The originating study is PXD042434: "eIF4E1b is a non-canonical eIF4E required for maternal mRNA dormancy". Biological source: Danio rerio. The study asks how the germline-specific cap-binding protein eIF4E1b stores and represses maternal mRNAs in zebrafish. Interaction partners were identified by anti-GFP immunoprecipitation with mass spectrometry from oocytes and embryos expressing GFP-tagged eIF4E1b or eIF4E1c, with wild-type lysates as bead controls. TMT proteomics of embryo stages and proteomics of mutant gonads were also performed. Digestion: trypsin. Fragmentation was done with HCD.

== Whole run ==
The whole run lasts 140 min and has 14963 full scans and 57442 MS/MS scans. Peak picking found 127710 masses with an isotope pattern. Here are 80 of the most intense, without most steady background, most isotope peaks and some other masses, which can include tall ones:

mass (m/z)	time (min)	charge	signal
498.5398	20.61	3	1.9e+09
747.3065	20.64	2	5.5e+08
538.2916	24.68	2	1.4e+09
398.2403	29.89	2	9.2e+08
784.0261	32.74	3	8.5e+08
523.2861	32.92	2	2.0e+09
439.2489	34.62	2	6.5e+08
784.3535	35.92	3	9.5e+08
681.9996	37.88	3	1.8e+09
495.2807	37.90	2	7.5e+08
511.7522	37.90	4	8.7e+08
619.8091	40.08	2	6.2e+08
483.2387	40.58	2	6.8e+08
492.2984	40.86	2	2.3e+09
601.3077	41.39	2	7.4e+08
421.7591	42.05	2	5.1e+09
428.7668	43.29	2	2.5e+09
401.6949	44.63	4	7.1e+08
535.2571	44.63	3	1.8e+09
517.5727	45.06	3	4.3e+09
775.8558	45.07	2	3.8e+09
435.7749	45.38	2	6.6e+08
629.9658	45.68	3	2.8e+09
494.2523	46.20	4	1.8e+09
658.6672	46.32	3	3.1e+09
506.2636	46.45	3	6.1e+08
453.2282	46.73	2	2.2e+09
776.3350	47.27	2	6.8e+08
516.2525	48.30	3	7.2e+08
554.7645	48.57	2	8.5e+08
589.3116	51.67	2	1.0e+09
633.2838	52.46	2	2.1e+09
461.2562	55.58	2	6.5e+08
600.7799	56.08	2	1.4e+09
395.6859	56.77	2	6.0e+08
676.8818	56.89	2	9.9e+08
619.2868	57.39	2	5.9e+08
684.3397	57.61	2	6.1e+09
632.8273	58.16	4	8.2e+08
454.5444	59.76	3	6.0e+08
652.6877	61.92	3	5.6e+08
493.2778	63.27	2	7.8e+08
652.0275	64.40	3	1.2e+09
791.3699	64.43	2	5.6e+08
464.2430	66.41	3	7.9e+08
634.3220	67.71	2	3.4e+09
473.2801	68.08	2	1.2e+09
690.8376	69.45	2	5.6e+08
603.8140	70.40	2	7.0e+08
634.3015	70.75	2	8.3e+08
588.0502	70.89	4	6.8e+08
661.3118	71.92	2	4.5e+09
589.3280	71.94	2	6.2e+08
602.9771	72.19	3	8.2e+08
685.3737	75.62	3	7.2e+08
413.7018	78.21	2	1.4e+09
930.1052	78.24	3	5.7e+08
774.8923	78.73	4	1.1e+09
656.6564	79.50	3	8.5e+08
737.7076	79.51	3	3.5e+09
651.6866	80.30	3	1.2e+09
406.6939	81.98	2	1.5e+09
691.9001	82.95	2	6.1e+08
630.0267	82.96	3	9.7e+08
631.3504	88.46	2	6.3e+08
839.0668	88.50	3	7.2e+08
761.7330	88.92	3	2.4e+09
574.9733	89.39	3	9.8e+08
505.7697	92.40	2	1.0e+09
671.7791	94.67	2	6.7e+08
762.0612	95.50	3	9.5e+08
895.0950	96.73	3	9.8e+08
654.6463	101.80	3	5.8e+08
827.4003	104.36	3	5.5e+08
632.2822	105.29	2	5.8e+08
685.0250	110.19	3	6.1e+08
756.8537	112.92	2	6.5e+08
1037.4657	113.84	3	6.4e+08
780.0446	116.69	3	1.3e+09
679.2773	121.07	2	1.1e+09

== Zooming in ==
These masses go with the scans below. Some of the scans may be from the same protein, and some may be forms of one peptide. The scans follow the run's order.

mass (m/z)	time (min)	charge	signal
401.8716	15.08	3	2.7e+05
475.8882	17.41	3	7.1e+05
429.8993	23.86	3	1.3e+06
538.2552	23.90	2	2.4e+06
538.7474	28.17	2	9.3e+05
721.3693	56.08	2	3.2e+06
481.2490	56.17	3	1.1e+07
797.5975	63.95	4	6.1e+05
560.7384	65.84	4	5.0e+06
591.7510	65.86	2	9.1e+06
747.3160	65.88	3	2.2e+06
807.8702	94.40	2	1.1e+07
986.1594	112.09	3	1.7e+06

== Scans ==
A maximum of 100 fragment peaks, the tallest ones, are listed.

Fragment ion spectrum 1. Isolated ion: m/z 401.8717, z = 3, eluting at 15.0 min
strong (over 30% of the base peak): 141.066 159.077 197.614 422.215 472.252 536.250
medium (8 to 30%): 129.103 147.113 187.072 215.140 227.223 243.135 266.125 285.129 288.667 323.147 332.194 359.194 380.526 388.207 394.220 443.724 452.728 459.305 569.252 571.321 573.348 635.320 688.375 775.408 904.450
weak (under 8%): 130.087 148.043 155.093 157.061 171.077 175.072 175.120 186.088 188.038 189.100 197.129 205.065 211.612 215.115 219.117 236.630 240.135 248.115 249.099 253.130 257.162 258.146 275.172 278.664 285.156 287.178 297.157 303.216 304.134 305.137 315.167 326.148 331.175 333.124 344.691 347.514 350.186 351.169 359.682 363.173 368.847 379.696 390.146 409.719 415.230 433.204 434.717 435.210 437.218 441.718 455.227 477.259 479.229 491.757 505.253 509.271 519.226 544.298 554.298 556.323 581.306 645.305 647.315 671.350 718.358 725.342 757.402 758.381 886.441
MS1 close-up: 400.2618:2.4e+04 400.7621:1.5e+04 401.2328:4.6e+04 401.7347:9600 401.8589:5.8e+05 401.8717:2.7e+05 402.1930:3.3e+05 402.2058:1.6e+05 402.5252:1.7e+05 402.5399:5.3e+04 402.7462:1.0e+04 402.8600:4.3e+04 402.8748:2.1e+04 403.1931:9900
Candidate peptides:
#1 GELESDNGVRK - almost certain, 99%
Assignments: 159.08 a2, 775.41 y7, 129.10 y1-18, 388.21 y7^2, 187.07 b2, 443.72 y8-18^2, 573.35 y5, 459.31 y4, 147.11 y1, 904.45 y8, 452.73 y8^2, 688.38 y6, 130.09 y1-17, 287.18 y5^2, 671.35 y6-17, 509.27 y9^2, 344.69 y6^2, 556.32 y5-17, 303.22 y2, 379.70 y7-17^2, 278.66 y5-17^2, 758.38 y7-17, 886.44 y8-18, 757.40 y7-18

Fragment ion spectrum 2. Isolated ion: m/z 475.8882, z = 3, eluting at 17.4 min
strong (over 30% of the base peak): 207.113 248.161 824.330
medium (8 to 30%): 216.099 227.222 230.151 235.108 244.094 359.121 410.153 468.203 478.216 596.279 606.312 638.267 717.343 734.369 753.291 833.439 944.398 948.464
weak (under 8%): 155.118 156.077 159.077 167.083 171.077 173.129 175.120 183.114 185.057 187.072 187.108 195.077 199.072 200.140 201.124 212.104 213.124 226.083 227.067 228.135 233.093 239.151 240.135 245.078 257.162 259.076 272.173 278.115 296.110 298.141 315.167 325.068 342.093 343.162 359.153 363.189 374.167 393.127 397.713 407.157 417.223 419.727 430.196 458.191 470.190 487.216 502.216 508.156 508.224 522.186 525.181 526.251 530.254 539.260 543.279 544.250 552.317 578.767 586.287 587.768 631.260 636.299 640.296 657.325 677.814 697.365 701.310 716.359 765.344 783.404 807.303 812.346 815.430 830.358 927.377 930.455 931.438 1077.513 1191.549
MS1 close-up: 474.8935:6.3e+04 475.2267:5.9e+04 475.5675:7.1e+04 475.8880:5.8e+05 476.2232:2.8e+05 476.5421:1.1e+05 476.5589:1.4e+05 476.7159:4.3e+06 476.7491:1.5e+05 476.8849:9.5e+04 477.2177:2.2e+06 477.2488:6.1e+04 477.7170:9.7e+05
Candidate peptides:
#1 AYNEDVQKDDTK - almost certain, 99%
Assignments: 207.11 a2, 248.16 y2, 948.46 y8, 596.28 y10^2, 244.09 internal-NE, 606.31 y5, 359.12 internal-NED, 216.10 internal-NE-28, 478.22 y4, 734.37 y6, 833.44 y7, 230.15 y2-18, 717.34 y6-17, 235.11 b2, 363.19 y3, 539.26 y9^2, 278.12 internal-YN, 245.08 internal-ED, 1077.51 y9, 458.19 internal-NEDV, 226.08 internal-NE-18, 587.77 y10-17^2, 530.25 y9-18^2, 677.81 y11^2, 487.22 internal-QKDD, 716.36 y6-18, 417.22 y7^2, 228.14 internal-VQ, 257.16 internal-QK, 227.07 internal-ED-18, 930.46 y8-18, 931.44 y8-17, 407.16 internal-YNE, 200.14 internal-VQ-28, 1191.55 y10, 522.19 internal-YNED, 815.43 y7-18, 343.16 internal-DVQ

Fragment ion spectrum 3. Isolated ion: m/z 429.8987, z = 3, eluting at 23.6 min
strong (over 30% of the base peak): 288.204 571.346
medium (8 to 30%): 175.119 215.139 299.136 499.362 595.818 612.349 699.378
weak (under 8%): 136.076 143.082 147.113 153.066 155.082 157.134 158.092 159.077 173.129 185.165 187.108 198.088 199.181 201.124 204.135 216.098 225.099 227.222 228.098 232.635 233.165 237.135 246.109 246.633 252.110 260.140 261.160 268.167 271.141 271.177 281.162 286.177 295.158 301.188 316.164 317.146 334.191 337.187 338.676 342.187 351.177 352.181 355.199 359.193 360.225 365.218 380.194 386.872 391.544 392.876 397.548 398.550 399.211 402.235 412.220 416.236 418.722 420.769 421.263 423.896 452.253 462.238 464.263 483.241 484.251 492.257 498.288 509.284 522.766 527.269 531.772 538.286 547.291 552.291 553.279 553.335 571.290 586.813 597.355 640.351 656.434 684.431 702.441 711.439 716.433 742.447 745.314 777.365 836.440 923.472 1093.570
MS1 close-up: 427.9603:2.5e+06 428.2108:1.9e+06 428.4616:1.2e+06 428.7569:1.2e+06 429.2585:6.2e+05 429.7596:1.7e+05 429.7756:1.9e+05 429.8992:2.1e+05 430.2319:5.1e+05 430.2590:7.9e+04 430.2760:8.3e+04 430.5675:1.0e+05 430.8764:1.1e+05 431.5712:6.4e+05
Candidate peptides:
#1 PPGLSHSPRPDK - almost certain, 99%
Assignments: 595.82 y11^2, 612.35 y5, 699.38 y6, 147.11 y1, 586.81 y11-18^2, 547.29 y10^2, 397.55 y11^3, 571.29 b11^2, 923.47 y8, 295.16 b6^2, 836.44 y7, 538.29 y10-18^2, 462.24 y8^2, 452.25 b5, 1093.57 y10, 418.72 y7^2, 359.19 y3, 423.90 parent-18^3, 365.22 b4, 338.68 b7^2

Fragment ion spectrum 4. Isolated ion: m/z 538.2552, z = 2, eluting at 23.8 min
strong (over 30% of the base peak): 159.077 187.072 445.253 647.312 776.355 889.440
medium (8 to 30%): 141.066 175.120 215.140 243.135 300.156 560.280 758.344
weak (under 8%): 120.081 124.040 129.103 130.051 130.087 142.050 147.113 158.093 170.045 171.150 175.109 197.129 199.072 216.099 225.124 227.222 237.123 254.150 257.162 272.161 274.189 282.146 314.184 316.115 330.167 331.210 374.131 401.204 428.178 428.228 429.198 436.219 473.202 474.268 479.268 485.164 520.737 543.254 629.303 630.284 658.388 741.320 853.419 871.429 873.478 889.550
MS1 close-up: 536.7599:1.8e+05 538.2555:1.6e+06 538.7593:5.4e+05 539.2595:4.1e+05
Against scan 1, the neutral mass is about 128.10 Da lighter. The peaks in common include that scan's b2. Shifted by that mass: that scan's y2 to 175.12 (y1 here), y4 to 331.21 (y3 here), y5 to 445.25 (y4 here), y6 to 560.28 (y5 here), y7 to 647.31 (y6 here).
Candidate peptides:
#1 GELESDNGVR - almost certain, 99%
Assignments: 647.31 y6, 776.36 y7, 187.07 b2, 889.44 y8, 159.08 a2, 445.25 y4, 215.14 internal-EL-28, 758.34 y7-18, 243.14 internal-EL, 560.28 y5, 175.12 y1, 300.16 b3, 331.21 y3, 428.23 y4-17, 630.28 y6-17, 543.25 y5-17, 629.30 y6-18, 158.09 y1-17, 225.12 internal-EL-18, 436.22 y8-18^2, 272.16 a3, 282.15 b3-18, 314.18 y3-17, 274.19 y2, 871.43 y8-18, 401.20 a4, 429.20 b4, 374.13 internal-SDNG, 257.16 y2-17, 330.17 internal-LES

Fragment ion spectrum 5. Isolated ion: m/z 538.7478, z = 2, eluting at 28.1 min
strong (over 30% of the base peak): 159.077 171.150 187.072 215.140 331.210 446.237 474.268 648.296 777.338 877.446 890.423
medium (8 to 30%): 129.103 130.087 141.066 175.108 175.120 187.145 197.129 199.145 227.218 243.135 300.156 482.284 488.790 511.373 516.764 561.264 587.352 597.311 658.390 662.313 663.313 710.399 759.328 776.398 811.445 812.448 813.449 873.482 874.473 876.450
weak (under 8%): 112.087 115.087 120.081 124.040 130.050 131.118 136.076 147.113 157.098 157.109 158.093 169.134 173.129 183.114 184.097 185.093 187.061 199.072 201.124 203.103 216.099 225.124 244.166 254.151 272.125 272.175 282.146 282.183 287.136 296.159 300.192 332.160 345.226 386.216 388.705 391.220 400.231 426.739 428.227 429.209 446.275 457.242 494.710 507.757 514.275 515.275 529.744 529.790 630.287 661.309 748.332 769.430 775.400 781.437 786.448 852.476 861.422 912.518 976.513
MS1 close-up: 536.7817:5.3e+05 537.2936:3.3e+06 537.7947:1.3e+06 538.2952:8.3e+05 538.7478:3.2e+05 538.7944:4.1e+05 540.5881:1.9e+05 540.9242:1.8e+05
Against scan 4, this peptide measures about 0.99 Da heavier. Shared peaks include scan 4's b2, b3, y1 and y3. Moved by the same mass: scan 4's y4 to 446.24, y5 to 561.26, y6 to 648.30, y7 to 777.34, y8 to 890.42.
Candidate peptides:
#1 GELESDN(+0.98)GVR - almost certain, 99%
Assignments: 648.30 y6, 777.34 y7, 187.07 b2, 331.21 y3, 446.24 y4, 159.08 a2, 890.42 y8, 175.12 y1, 759.33 y7-18, 561.26 y5, 300.16 b3, 428.23 y4-18, 429.21 y4-17, 630.29 y6-18, 158.09 y1-17, 272.13 internal-N(+0.98)GV, 157.11 y1-18, 112.09 immonium R-17, 282.15 b3-18, 529.74 parent-18^2

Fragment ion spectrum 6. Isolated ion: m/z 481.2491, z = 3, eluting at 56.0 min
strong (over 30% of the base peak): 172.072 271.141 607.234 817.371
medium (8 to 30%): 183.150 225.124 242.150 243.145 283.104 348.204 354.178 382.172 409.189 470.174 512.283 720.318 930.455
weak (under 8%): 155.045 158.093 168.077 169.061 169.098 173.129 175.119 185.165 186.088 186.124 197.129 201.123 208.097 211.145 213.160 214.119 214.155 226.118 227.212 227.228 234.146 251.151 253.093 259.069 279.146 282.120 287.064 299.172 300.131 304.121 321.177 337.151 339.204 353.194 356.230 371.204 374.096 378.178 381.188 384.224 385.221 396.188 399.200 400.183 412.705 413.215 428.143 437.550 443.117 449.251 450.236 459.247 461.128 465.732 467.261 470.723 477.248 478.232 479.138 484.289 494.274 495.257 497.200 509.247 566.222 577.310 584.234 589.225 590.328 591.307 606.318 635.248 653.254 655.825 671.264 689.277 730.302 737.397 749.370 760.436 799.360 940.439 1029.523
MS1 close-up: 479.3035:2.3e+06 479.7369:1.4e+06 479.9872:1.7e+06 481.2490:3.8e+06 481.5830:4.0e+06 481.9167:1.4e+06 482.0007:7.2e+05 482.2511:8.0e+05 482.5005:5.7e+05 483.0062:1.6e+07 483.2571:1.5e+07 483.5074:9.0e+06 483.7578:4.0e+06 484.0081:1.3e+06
Candidate peptides:
#1 LQGNVIPIHC[+45.9877]SSK - highly likely, 90%
Assignments: 817.37 y7, 172.07 internal-GN, 607.23 y5, 271.14 internal-GNV, 409.19 y7^2, 470.17 y4, 930.46 y8, 242.15 b2, 348.20 internal-PIH, 720.32 y6, 512.28 b5, 225.12 b2-17, 183.15 internal-IP-28, 287.06 internal-HC[+45.9877], 799.36 y7-18, 304.12 y5^2, 671.26 internal-PIHC[+45.9877]SS, 584.23 internal-PIHC[+45.9877]S, 185.17 internal-VI-28, 413.22 b4, 186.12 internal-NV-28, 399.20 internal-QGNV, 495.26 b5-17, 300.13 internal-QGN, 497.20 internal-PIHC[+45.9877], 321.18 y3, 589.23 y5-18, 484.29 a5, 214.12 internal-NV, 494.27 b5-18, 186.09 internal-QG, 211.15 internal-IP, 465.73 y8^2, 299.17 b3, 384.22 internal-GNVI, 374.10 internal-HC[+45.9877]S, 234.15 y2, 461.13 internal-HC[+45.9877]SS, 251.15 internal-IH, 213.16 internal-VI, 214.16 a2, 655.83 y12-18^2, 1029.52 y9, 259.07 internal-HC[+45.9877]-28, 158.09 internal-QG-28, 385.22 a4, 396.19 b4-17, 400.18 y7-18^2

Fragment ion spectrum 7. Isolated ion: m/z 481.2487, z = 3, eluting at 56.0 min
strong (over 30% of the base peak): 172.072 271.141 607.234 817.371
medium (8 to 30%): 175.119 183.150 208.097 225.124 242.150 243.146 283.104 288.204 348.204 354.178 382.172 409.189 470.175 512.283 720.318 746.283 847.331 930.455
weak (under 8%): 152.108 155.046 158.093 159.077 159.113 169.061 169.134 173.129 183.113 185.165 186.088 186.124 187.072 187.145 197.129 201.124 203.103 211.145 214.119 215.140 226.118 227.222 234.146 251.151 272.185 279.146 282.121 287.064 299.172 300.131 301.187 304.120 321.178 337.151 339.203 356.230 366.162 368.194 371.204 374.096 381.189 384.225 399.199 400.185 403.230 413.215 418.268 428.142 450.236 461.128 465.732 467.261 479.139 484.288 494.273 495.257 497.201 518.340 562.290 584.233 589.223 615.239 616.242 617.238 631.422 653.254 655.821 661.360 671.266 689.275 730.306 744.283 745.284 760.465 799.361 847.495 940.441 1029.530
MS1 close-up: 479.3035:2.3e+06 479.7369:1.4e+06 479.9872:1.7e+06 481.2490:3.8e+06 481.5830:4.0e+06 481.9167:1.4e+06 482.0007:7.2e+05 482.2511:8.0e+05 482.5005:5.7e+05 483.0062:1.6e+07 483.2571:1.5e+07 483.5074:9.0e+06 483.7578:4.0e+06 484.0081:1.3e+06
The same precursor as scan 6 and at about the same time. The peaks in common include that scan's y5, y5^2, y6, y7, y7^2, y8, y8^2 and y9.
Candidate peptides:
#1 LQGNVIPIHC[+45.9877]SSK - highly likely, 90%
Assignments: 817.37 y7, 271.14 internal-GNV, 607.23 y5, 409.19 y7^2, 470.18 y4, 242.15 b2, 930.46 y8, 225.12 b2-17, 348.20 internal-PIH, 720.32 y6, 512.28 b5, 799.36 y7-18, 413.22 b4, 584.23 internal-PIHC[+45.9877]S, 497.20 internal-PIHC[+45.9877], 589.22 y5-18, 484.29 a5, 671.27 internal-PIHC[+45.9877]SS, 300.13 internal-QGN, 399.20 internal-QGNV, 321.18 y3, 304.12 y5^2, 495.26 b5-17, 465.73 y8^2, 234.15 y2, 374.10 internal-HC[+45.9877]S, 494.27 b5-18, 384.23 internal-GNVI, 299.17 b3, 461.13 internal-HC[+45.9877]SS, 1029.53 y9, 400.19 y7-18^2, 655.82 y12-18^2

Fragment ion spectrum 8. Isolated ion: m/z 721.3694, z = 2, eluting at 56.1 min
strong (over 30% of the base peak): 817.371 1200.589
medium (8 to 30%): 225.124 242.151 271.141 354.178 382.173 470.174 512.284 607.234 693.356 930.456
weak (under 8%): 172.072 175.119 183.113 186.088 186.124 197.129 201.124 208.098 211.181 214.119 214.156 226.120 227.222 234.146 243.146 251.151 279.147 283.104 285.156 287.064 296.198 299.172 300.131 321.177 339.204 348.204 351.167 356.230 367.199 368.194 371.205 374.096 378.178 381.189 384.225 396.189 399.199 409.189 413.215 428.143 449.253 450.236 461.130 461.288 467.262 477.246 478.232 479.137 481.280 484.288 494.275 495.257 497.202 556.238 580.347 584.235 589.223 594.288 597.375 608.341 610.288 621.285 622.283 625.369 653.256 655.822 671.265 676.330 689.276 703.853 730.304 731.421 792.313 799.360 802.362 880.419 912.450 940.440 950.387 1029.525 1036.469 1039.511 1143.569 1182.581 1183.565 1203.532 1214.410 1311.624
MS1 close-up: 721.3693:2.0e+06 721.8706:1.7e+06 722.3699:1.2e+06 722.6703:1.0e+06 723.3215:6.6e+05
Same neutral mass as scan 7, in a different charge state and at about the same time. Shared peaks include scan 7's y2, y3, y4, y5, y7, y7^2, y8 and y9.
Candidate peptides:
#1 LQGNVIPIHC[+45.9877]SSK - highly likely, 90%
Assignments: 817.37 y7, 1200.59 y11, 930.46 y8, 607.23 y5, 242.15 b2, 271.14 internal-GNV, 225.12 b2-17, 470.17 y4, 512.28 b5, 1029.53 y9, 799.36 y7-18, 495.26 b5-17, 396.19 b4-17, 348.20 internal-PIH, 299.17 b3, 1143.57 y10, 413.22 b4, 300.13 internal-QGN, 399.20 internal-QGNV, 484.29 a5, 172.07 internal-GN, 671.27 internal-PIHC[+45.9877]SS, 497.20 internal-PIHC[+45.9877], 584.24 internal-PIHC[+45.9877]S, 186.09 internal-QG, 655.82 y12-18^2, 384.23 internal-GNVI, 287.06 internal-HC[+45.9877], 321.18 y3, 214.16 a2, 461.29 internal-IPIH, 589.22 y5-18, 409.19 y7^2, 1183.57 y11-17, 494.28 b5-18, 1311.62 y12-17, 234.15 y2, 374.10 internal-HC[+45.9877]S, 1182.58 y11-18, 625.37 b6, 597.38 a6, 214.12 internal-NV, 186.12 internal-NV-28, 251.15 internal-IH, 461.13 internal-HC[+45.9877]SS, 912.45 y8-18, 608.34 b6-17

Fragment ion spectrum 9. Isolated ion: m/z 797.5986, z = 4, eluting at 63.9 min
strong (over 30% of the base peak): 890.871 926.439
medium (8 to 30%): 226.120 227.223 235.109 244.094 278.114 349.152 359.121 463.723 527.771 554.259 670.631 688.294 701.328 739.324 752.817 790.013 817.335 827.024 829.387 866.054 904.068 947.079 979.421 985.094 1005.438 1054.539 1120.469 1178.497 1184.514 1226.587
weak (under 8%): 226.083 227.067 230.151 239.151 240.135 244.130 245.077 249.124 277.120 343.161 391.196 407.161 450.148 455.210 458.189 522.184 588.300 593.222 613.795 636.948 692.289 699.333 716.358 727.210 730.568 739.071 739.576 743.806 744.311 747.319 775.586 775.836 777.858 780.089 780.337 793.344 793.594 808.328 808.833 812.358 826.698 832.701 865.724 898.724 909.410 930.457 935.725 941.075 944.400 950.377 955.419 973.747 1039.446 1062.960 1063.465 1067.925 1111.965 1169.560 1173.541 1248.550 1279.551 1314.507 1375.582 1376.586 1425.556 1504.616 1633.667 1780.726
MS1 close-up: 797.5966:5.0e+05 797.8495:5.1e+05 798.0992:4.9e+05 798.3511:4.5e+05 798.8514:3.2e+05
Candidate peptides:
#1 AYNEDVQKDDTKFEEC[+45.9877]GDKPQFYTDR - highly likely, 90%
Assignments: 926.44 y7, 890.87 y14^2, 701.33 y5, 817.34 y13^2, 463.72 y7^2, 985.09 y24^3, 235.11 b2, 752.82 y12^2, 527.77 y8^2, 244.09 internal-NE, 829.39 y6, 1054.54 y8, 947.08 y23^3, 359.12 internal-NED, 688.29 y11^2, 904.07 y22^3, 226.12 internal-PQ, 670.63 y16^3, 1005.44 y16^2, 1178.50 b10, 866.05 y21^3 iso1, 554.26 y4, 739.32 y24^4 iso1, 1184.51 y19^2, 278.11 internal-YN, 1120.47 y18^2, 790.01 y19^3, 1226.59 y10, 349.15 b3, 739.58 y24^4 iso2, 1376.59 y11 iso1, 1063.47 b9, 230.15 internal-TK, 613.80 y10^2, 636.95 y15^3, 391.20 y3, 593.22 b5, 793.59 parent-17^4 iso1, 1375.58 y11, 277.12 internal-FE, 1279.55 b11, 458.19 internal-NEDV, 1504.62 y12, 455.21 y7-17^2, 244.13 internal-KD, 865.72 y21^3, 744.31 y12-18^2 iso1, 226.08 internal-NE-18, 812.36 y6-17, 793.34 parent-17^4, 832.70 y20^3, 777.86 b13^2, 1248.55 y20^2, 227.07 internal-ED-18, 743.81 y12-18^2, 1039.45 y25^3, 1111.97 y18-17^2, 692.29 b6, 450.15 internal-C[+45.9877]GDK, 747.32 y18^3, 1633.67 y13, 407.16 internal-YNE, 249.12 internal-FE-28, 343.16 internal-DVQ, 1780.73 y14, 1169.56 y9, 245.08 internal-ED, 808.33 y13-18^2, 739.07 y24^4, 909.41 y7-17, 1062.96 y17^2, 522.18 internal-YNED

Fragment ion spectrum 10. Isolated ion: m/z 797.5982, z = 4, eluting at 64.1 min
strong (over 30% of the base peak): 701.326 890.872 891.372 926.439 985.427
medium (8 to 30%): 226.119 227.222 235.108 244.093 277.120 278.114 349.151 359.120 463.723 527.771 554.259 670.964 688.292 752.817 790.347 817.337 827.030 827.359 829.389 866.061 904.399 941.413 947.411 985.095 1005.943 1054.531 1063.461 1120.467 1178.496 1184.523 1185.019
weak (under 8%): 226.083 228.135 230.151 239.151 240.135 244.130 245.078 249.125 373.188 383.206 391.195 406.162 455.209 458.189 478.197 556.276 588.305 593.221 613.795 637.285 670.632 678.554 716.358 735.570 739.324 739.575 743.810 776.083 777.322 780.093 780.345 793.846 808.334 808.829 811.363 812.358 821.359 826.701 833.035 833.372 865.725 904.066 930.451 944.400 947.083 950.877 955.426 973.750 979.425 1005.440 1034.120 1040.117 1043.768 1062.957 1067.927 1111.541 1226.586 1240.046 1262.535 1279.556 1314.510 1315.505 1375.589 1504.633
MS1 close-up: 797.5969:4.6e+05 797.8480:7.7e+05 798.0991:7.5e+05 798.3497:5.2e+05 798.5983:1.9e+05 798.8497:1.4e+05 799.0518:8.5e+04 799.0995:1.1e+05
The same precursor as scan 9 and at about the same time. Shared peaks include scan 9's y16^3, y17^2, y18^2, y19^2, y21^3, y22^3, y23^3 and y24^3.
Candidate peptides:
#1 AYNEDVQKDDTKFEEC[+45.9877]GDKPQFYTDR - highly likely, 90%
Assignments: 926.44 y7, 891.37 y14^2 iso1, 890.87 y14^2, 701.33 y5, 463.72 y7^2, 235.11 b2, 817.34 y13^2, 688.29 y11^2, 359.12 internal-NED, 244.09 internal-NE, 554.26 y4, 752.82 y12^2, 1185.02 y19^2 iso1, 226.12 internal-PQ, 829.39 y6, 1054.53 y8, 947.41 y23^3 iso1, 349.15 b3, 1178.50 b10, 1063.46 b9, 1120.47 y18^2, 527.77 y8^2, 985.10 y24^3, 1005.94 y16^2 iso1, 277.12 internal-FE, 866.06 y21^3 iso1, 1184.52 y19^2, 278.11 internal-YN, 458.19 internal-NEDV, 391.20 y3, 1226.59 y10, 1375.59 y11, 593.22 b5, 613.80 y10^2, 833.37 b14-18^2, 1062.96 y17^2, 904.07 y22^3, 230.15 internal-TK, 244.13 internal-KD, 249.13 internal-FE-28, 1279.56 b11, 226.08 internal-NE-18, 812.36 y6-17, 406.16 internal-FEE, 808.83 y13-17^2, 245.08 internal-ED, 865.73 y21^3, 947.08 y23^3, 1504.63 y12, 808.33 y13-18^2, 1005.44 y16^2, 455.21 y7-17^2, 228.14 internal-VQ, 1240.05 y20-17^2, 743.81 y12-18^2, 478.20 b4, 373.19 y3-18, 670.63 y16^3

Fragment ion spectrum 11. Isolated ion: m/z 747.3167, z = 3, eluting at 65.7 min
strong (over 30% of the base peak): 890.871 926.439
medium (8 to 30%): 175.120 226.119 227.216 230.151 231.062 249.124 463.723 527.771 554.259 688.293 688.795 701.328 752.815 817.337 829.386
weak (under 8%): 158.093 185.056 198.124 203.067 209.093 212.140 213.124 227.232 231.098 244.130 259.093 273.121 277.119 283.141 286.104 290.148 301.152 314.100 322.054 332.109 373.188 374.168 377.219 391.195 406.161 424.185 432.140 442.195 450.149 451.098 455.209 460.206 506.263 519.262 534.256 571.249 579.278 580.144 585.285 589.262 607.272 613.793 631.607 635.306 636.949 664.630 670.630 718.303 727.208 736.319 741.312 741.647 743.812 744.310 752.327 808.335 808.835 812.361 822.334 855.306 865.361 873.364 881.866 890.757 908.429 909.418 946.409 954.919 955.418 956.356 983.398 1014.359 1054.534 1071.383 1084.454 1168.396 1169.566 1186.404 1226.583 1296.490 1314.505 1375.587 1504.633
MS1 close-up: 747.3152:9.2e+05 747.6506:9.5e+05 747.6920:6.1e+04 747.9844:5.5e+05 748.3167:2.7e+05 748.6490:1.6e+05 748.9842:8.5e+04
Against scan 10, the neutral mass is about 947.44 Da lighter. Shared peaks include scan 10's y10^2, y11, y11^2, y12, y12^2, y13^2, y14^2 and y16^3. Moved by the same mass: scan 10's b10 to 231.06 (b2 here).
Candidate peptides:
#1 DDTKFEEC[+45.9877]GDKPQFYTDR - highly likely, 90%
Assignments: 926.44 y7, 890.87 y14^2, 701.33 y5, 175.12 y1, 817.34 y13^2, 463.72 y7^2, 230.15 internal-TK, 226.12 internal-PQ, 829.39 y6, 554.26 y4, 231.06 b2, 688.80 y11^2 iso1, 752.82 y12^2, 527.77 y8^2, 688.29 y11^2, 249.12 internal-FE-28, 670.63 y16^3, 212.14 internal-TK-18, 277.12 internal-FE, 636.95 y15^3, 1054.53 y8, 589.26 b5-18, 607.27 b5, 406.16 internal-FEE, 812.36 y6-17, 203.07 a2, 808.84 y13-18^2 iso1, 391.20 y3, 955.42 y15^2 iso1, 244.13 internal-DK, 442.20 b4-18, 736.32 b6, 1186.40 b10, 332.11 b3, 808.34 y13-18^2, 1226.58 y10, 744.31 y12-17^2, 954.92 y15^2, 613.79 y10^2, 455.21 y7-17^2, 259.09 internal-EE, 1375.59 y11, 741.65 parent-17^3, 865.36 b7, 373.19 y3-18, 198.12 internal-PQ-28, 743.81 y12-18^2, 1504.63 y12, 909.42 y7-17, 450.15 internal-C[+45.9877]GDK, 1168.40 b10-18, 741.31 parent-18^3, 519.26 y8-17^2, 374.17 y3-17, 1169.57 y9, 451.10 internal-EC[+45.9877]GD, 881.87 y14-18^2, 908.43 y7-18, 290.15 y2, 322.05 internal-C[+45.9877]GD, 579.28 a5, 752.33 internal-PQFYTD, 1071.38 b9, 1014.36 b8, 1314.51 b11, 158.09 y1-17, 231.10 internal-EE-28, 946.41 y15-17^2, 506.26 internal-TKFE, 273.12 y2-17, 534.26 internal-KFEE, 718.30 b6-18, 1296.49 b11-18, 301.15 internal-GDK, 377.22 internal-TKF, 460.21 b4, 585.29 y9^2, 314.10 b3-18

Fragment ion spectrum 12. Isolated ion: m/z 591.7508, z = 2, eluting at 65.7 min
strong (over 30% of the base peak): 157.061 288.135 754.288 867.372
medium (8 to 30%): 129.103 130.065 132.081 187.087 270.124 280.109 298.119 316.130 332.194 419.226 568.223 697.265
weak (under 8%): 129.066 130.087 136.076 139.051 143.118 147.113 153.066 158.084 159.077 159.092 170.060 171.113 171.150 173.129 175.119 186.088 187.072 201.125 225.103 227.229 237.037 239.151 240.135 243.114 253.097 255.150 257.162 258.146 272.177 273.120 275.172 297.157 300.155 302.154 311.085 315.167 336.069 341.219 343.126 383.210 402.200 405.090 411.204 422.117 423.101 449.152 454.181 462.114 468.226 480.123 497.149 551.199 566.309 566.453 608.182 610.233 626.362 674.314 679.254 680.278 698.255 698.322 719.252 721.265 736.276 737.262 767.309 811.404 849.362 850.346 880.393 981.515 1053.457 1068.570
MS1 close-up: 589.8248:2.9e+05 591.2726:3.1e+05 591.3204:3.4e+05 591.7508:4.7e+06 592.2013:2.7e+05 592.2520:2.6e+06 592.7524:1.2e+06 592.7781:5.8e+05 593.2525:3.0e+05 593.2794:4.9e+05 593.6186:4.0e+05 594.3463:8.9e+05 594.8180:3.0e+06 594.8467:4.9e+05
Candidate peptides:
#1 EWLGEC[+45.9877]SGQK - highly likely, 90%
Assignments: 754.29 y7, 867.37 y8, 288.14 a2, 298.12 b2-18, 568.22 y5, 316.13 b2, 697.27 y6, 332.19 y3, 419.23 y4, 129.10 y1-18, 147.11 y1, 159.09 immonium W, 258.15 y2-17, 736.28 y7-18, 737.26 y7-17, 411.20 b3-18, 187.07 internal-GE, 171.11 internal-LG, 275.17 y2, 130.09 y1-17, 422.12 internal-C[+45.9877]SGQ, 257.16 y2-18, 300.16 internal-LGE, 850.35 y8-17, 679.25 y6-18, 237.04 internal-C[+45.9877]S, 315.17 y3-17, 143.12 internal-LG-28, 468.23 b4-18, 336.07 internal-GEC[+45.9877], 849.36 y8-18, 551.20 y5-17, 186.09 internal-GQ, 423.10 internal-GEC[+45.9877]S, 273.12 internal-SGQ, 159.08 internal-GE-28, 402.20 y4-17, 1053.46 y9, 449.15 internal-LGEC[+45.9877]

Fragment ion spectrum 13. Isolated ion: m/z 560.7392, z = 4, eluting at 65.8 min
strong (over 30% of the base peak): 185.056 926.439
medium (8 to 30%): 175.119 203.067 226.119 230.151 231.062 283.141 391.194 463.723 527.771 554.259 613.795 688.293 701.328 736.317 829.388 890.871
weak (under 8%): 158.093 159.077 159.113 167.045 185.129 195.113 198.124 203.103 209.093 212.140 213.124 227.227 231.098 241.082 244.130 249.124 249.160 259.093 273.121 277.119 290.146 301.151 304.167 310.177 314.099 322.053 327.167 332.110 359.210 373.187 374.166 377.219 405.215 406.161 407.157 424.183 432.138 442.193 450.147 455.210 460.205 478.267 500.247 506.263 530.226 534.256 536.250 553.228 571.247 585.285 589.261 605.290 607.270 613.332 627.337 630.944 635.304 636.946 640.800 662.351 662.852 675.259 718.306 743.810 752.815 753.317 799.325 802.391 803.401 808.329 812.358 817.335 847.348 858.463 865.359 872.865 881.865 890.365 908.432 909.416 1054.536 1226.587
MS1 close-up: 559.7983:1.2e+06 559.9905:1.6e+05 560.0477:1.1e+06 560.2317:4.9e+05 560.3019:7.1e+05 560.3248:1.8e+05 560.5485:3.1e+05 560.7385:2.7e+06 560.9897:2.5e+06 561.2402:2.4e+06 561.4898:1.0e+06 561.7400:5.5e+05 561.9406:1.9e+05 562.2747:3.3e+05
The same neutral mass as scan 11, in a different charge state and at about the same time. Recurring here: scan 11's y9^2, y10, y10^2, y11^2, y12^2, y13^2, y14^2 and y15^3.
Candidate peptides:
#1 DDTKFEEC[+45.9877]GDKPQFYTDR - highly likely, 90%
Assignments: 926.44 y7, 175.12 y1, 203.07 a2, 226.12 internal-PQ, 554.26 y4, 688.29 y11^2, 701.33 y5, 391.19 y3, 613.80 y10^2, 231.06 b2, 890.87 y14^2, 463.72 y7^2, 230.15 internal-TK, 527.77 y8^2, 829.39 y6, 736.32 b6, 244.13 internal-DK, 743.81 y12-18^2, 817.34 y13^2, 249.12 internal-FE-28, 277.12 internal-FE, 753.32 y12^2 iso1, 589.26 b5-18, 607.27 b5, 377.22 internal-TKF, 752.82 y12^2, 865.36 b7, 212.14 internal-TK-18, 406.16 internal-FEE, 718.31 b6-18, 812.36 y6-17, 373.19 y3-18, 290.15 y2, 455.21 y7-17^2, 909.42 y7-17, 506.26 internal-TKFE, 1054.54 y8, 359.21 internal-TKF-18, 322.05 internal-C[+45.9877]GD, 442.19 b4-18, 534.26 internal-KFEE, 231.10 internal-EE-28, 1226.59 y10, 808.33 y13-18^2, 241.08 internal-EE-18, 585.29 y9^2, 424.18 b7-18^2, 636.95 y15^3, 259.09 internal-EE, 405.22 internal-KFE, 301.15 internal-GDK, 374.17 y3-17, 908.43 y7-18, 536.25 y4-18, 881.87 y14-18^2, 450.15 internal-C[+45.9877]GDK, 198.12 internal-PQ-28, 158.09 y1-17, 273.12 y2-17, 332.11 b3, 460.21 b4, 847.35 b7-18, 314.10 b3-18

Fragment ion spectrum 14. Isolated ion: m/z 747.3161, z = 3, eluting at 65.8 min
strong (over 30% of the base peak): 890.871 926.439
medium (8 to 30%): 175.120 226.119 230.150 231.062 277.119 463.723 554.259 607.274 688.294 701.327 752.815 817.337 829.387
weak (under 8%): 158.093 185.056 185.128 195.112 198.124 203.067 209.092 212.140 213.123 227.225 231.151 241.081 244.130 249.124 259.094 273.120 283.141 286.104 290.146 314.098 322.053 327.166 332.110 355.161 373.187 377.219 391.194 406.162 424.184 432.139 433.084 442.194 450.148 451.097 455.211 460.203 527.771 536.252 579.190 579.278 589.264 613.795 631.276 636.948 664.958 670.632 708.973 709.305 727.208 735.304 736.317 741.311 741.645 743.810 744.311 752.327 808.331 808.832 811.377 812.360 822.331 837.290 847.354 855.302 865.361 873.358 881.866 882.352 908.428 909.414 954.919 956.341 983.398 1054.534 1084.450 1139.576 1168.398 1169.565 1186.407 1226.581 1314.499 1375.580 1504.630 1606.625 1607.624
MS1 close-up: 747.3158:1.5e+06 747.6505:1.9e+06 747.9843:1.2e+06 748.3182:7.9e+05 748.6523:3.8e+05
Same neutral mass as scan 13, at another charge and at about the same time. The peaks in common include that scan's y8^2, y10, y10^2, y11^2, y12^2, y13^2, y14^2 and y15^3.
Candidate peptides:
#1 DDTKFEEC[+45.9877]GDKPQFYTDR - highly likely, 90%
Assignments: 926.44 y7, 890.87 y14^2, 701.33 y5, 175.12 y1, 463.72 y7^2, 230.15 internal-TK, 817.34 y13^2, 226.12 internal-PQ, 829.39 y6, 554.26 y4, 231.06 b2, 688.29 y11^2, 752.82 y12^2, 277.12 internal-FE, 607.27 b5, 212.14 internal-TK-18, 527.77 y8^2, 1054.53 y8, 1186.41 b10, 636.95 y15^3, 391.19 y3, 589.26 b5-18, 249.12 internal-FE-28, 808.83 y13-18^2 iso1, 812.36 y6-17, 203.07 a2, 406.16 internal-FEE, 1375.58 y11, 954.92 y15^2, 1226.58 y10, 736.32 b6, 808.33 y13-18^2, 442.19 b4-18, 244.13 internal-DK, 744.31 y12-18^2 iso1, 332.11 b3, 743.81 y12-18^2, 909.41 y7-17, 741.65 parent-17^3, 373.19 y3-18, 670.63 y16^3, 613.80 y10^2, 455.21 y7-17^2, 865.36 b7, 1504.63 y12, 322.05 internal-C[+45.9877]GD, 259.09 internal-EE, 377.22 internal-TKF, 451.10 internal-EC[+45.9877]GD, 198.12 internal-PQ-28, 709.31 y17^3 iso1, 882.35 y14-17^2, 1169.57 y9, 450.15 internal-C[+45.9877]GDK, 1314.50 b11, 741.31 parent-18^3, 158.09 y1-17, 273.12 y2-17, 579.28 a5, 460.20 b4, 752.33 internal-PQFYTD, 811.38 y6-18, 290.15 y2, 881.87 y14-18^2, 1168.40 b10-18, 314.10 b3-18, 708.97 y17^3, 847.35 b7-18, 908.43 y7-18, 241.08 internal-EE-18, 536.25 y4-18

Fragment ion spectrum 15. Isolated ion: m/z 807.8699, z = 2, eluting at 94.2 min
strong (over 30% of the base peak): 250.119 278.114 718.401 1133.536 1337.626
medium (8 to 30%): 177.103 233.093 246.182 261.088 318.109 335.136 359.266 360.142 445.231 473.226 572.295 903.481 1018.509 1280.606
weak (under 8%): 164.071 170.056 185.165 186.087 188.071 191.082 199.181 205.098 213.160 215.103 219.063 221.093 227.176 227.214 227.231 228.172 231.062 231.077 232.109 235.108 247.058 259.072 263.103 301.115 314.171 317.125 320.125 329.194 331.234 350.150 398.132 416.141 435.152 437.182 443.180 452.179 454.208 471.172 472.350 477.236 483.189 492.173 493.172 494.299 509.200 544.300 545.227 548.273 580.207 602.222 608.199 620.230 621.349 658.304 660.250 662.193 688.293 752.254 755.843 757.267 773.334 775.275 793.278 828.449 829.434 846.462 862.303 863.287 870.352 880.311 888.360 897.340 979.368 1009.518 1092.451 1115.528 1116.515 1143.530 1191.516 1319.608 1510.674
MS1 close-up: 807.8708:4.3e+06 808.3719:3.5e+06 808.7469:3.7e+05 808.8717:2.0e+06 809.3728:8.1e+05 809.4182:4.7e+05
Candidate peptides:
#1 NYGFDDGQPC[+45.9877]LIVK - highly likely, 90%
Assignments: 250.12 a2, 718.40 y6, 278.11 b2, 1337.63 y12, 1133.54 y10, 335.14 b3, 360.14 internal-PC[+45.9877]L, 903.48 y8, 473.23 internal-PC[+45.9877]LI, 246.18 y2, 1018.51 y9, 261.09 b2-17, 1280.61 y11, 359.27 y3, 572.30 internal-PC[+45.9877]LIV, 318.11 b3-17, 177.10 internal-GF-28, 247.06 internal-PC[+45.9877], 205.10 internal-GF, 472.35 y4, 221.09 internal-YG, 416.14 internal-DDGQ, 483.19 internal-YGFD, 435.15 internal-GFDD, 829.43 y7-17, 320.13 internal-GFD, 897.34 b8, 880.31 b8-17, 621.35 y5, 846.46 y7, 263.10 internal-FD, 1115.53 y10-18, 1116.52 y10-17, 228.17 y2-18, 185.17 internal-IV-28, 1319.61 y12-18, 219.06 internal-PC[+45.9877]-28, 301.12 internal-DGQ, 580.21 b5-17, 186.09 internal-GQ, 317.13 b3-18, 227.18 internal-LI, 752.25 b7-17, 213.16 internal-IV, 231.06 internal-DD, 235.11 internal-FD-28, 199.18 internal-LI-28

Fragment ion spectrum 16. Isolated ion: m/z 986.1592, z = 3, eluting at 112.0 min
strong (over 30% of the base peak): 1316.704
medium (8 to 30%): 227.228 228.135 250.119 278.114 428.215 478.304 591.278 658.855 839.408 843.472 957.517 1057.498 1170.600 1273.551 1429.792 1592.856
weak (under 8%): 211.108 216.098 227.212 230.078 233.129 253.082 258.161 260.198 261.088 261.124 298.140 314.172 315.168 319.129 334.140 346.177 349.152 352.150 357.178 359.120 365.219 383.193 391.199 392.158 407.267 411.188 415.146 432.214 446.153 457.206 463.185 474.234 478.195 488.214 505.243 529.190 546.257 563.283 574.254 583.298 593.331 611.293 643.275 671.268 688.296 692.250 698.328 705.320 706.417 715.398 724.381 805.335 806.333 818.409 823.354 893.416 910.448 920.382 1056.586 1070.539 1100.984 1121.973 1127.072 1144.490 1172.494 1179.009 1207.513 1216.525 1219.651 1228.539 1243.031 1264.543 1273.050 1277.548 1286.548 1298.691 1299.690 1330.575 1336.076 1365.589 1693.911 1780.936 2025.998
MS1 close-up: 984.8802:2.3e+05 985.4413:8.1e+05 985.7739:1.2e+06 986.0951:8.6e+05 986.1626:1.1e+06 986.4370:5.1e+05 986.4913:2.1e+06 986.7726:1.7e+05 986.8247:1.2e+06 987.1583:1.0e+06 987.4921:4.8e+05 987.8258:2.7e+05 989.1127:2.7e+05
Candidate peptides:
#1 AEINYNINDESTYLPYVNHIDAFLK - highly likely, 90%
Assignments: 1316.70 y11, 228.14 internal-IN, 1429.79 y12, 278.11 internal-NY, 658.86 y11^2, 957.52 y8, 250.12 internal-NY-28, 843.47 y7, 428.22 b4, 478.30 y4, 1592.86 y13, 591.28 b5, 724.38 internal-PYVNHI, 1056.59 y9, 314.17 b3, 392.16 internal-NYN, 593.33 y5, 1780.94 y15, 611.29 internal-PYVNH, 359.12 internal-NDE, 230.08 internal-ND, 1219.65 y10, 391.20 internal-INY, 334.14 internal-DAF, 688.30 b6-17, 706.42 y6, 233.13 internal-PY-28, 1693.91 y14, 260.20 y2, 505.24 internal-INYN, 261.12 internal-PY, 715.40 y12^2, 411.19 b4-17, 705.32 b6, 818.41 b7, 407.27 y3, 574.25 b5-17, 1298.69 y11-18, 357.18 internal-EIN, 474.23 internal-PYVN, 457.21 internal-NIND, 446.15 internal-NDES, 563.28 a5, 352.15 internal-STY

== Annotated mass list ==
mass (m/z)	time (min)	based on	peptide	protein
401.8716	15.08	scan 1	GELESDNGVRK	atp1b1a
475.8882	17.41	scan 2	AYNEDVQKDDTK	atp1b1a
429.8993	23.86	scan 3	PPGLSHSPRPDK	atp1b1a
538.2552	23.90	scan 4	GELESDNGVR	atp1b1a
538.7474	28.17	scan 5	GELESDN(+0.98)GVR	atp1b1a
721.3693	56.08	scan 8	LQGNVIPIHC[+45.9877]SSK	atp1b1a
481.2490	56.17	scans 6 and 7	LQGNVIPIHC[+45.9877]SSK	atp1b1a
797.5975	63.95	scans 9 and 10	AYNEDVQKDDTKFEEC[+45.9877]GDKPQFYTDR	atp1b1a
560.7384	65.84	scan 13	DDTKFEEC[+45.9877]GDKPQFYTDR	atp1b1a
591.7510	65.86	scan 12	EWLGEC[+45.9877]SGQK	atp1b1a
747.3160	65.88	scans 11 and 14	DDTKFEEC[+45.9877]GDKPQFYTDR	atp1b1a
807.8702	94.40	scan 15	NYGFDDGQPC[+45.9877]LIVK	atp1b1a
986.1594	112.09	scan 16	AEINYNINDESTYLPYVNHIDAFLK	atp1b1a

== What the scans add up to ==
- Scans 1, 2, 3, 4, 5, 6, 7, 8, 9, 10, 11, 12, 13, 14, 15 and 16: 10 peptides of Sodium/potassium-transporting ATPase subunit beta (atp1b1a, Q6NYH5). These scans cover residues 73-146, 153-162, 168-181 and 207-219 of its 306 residues.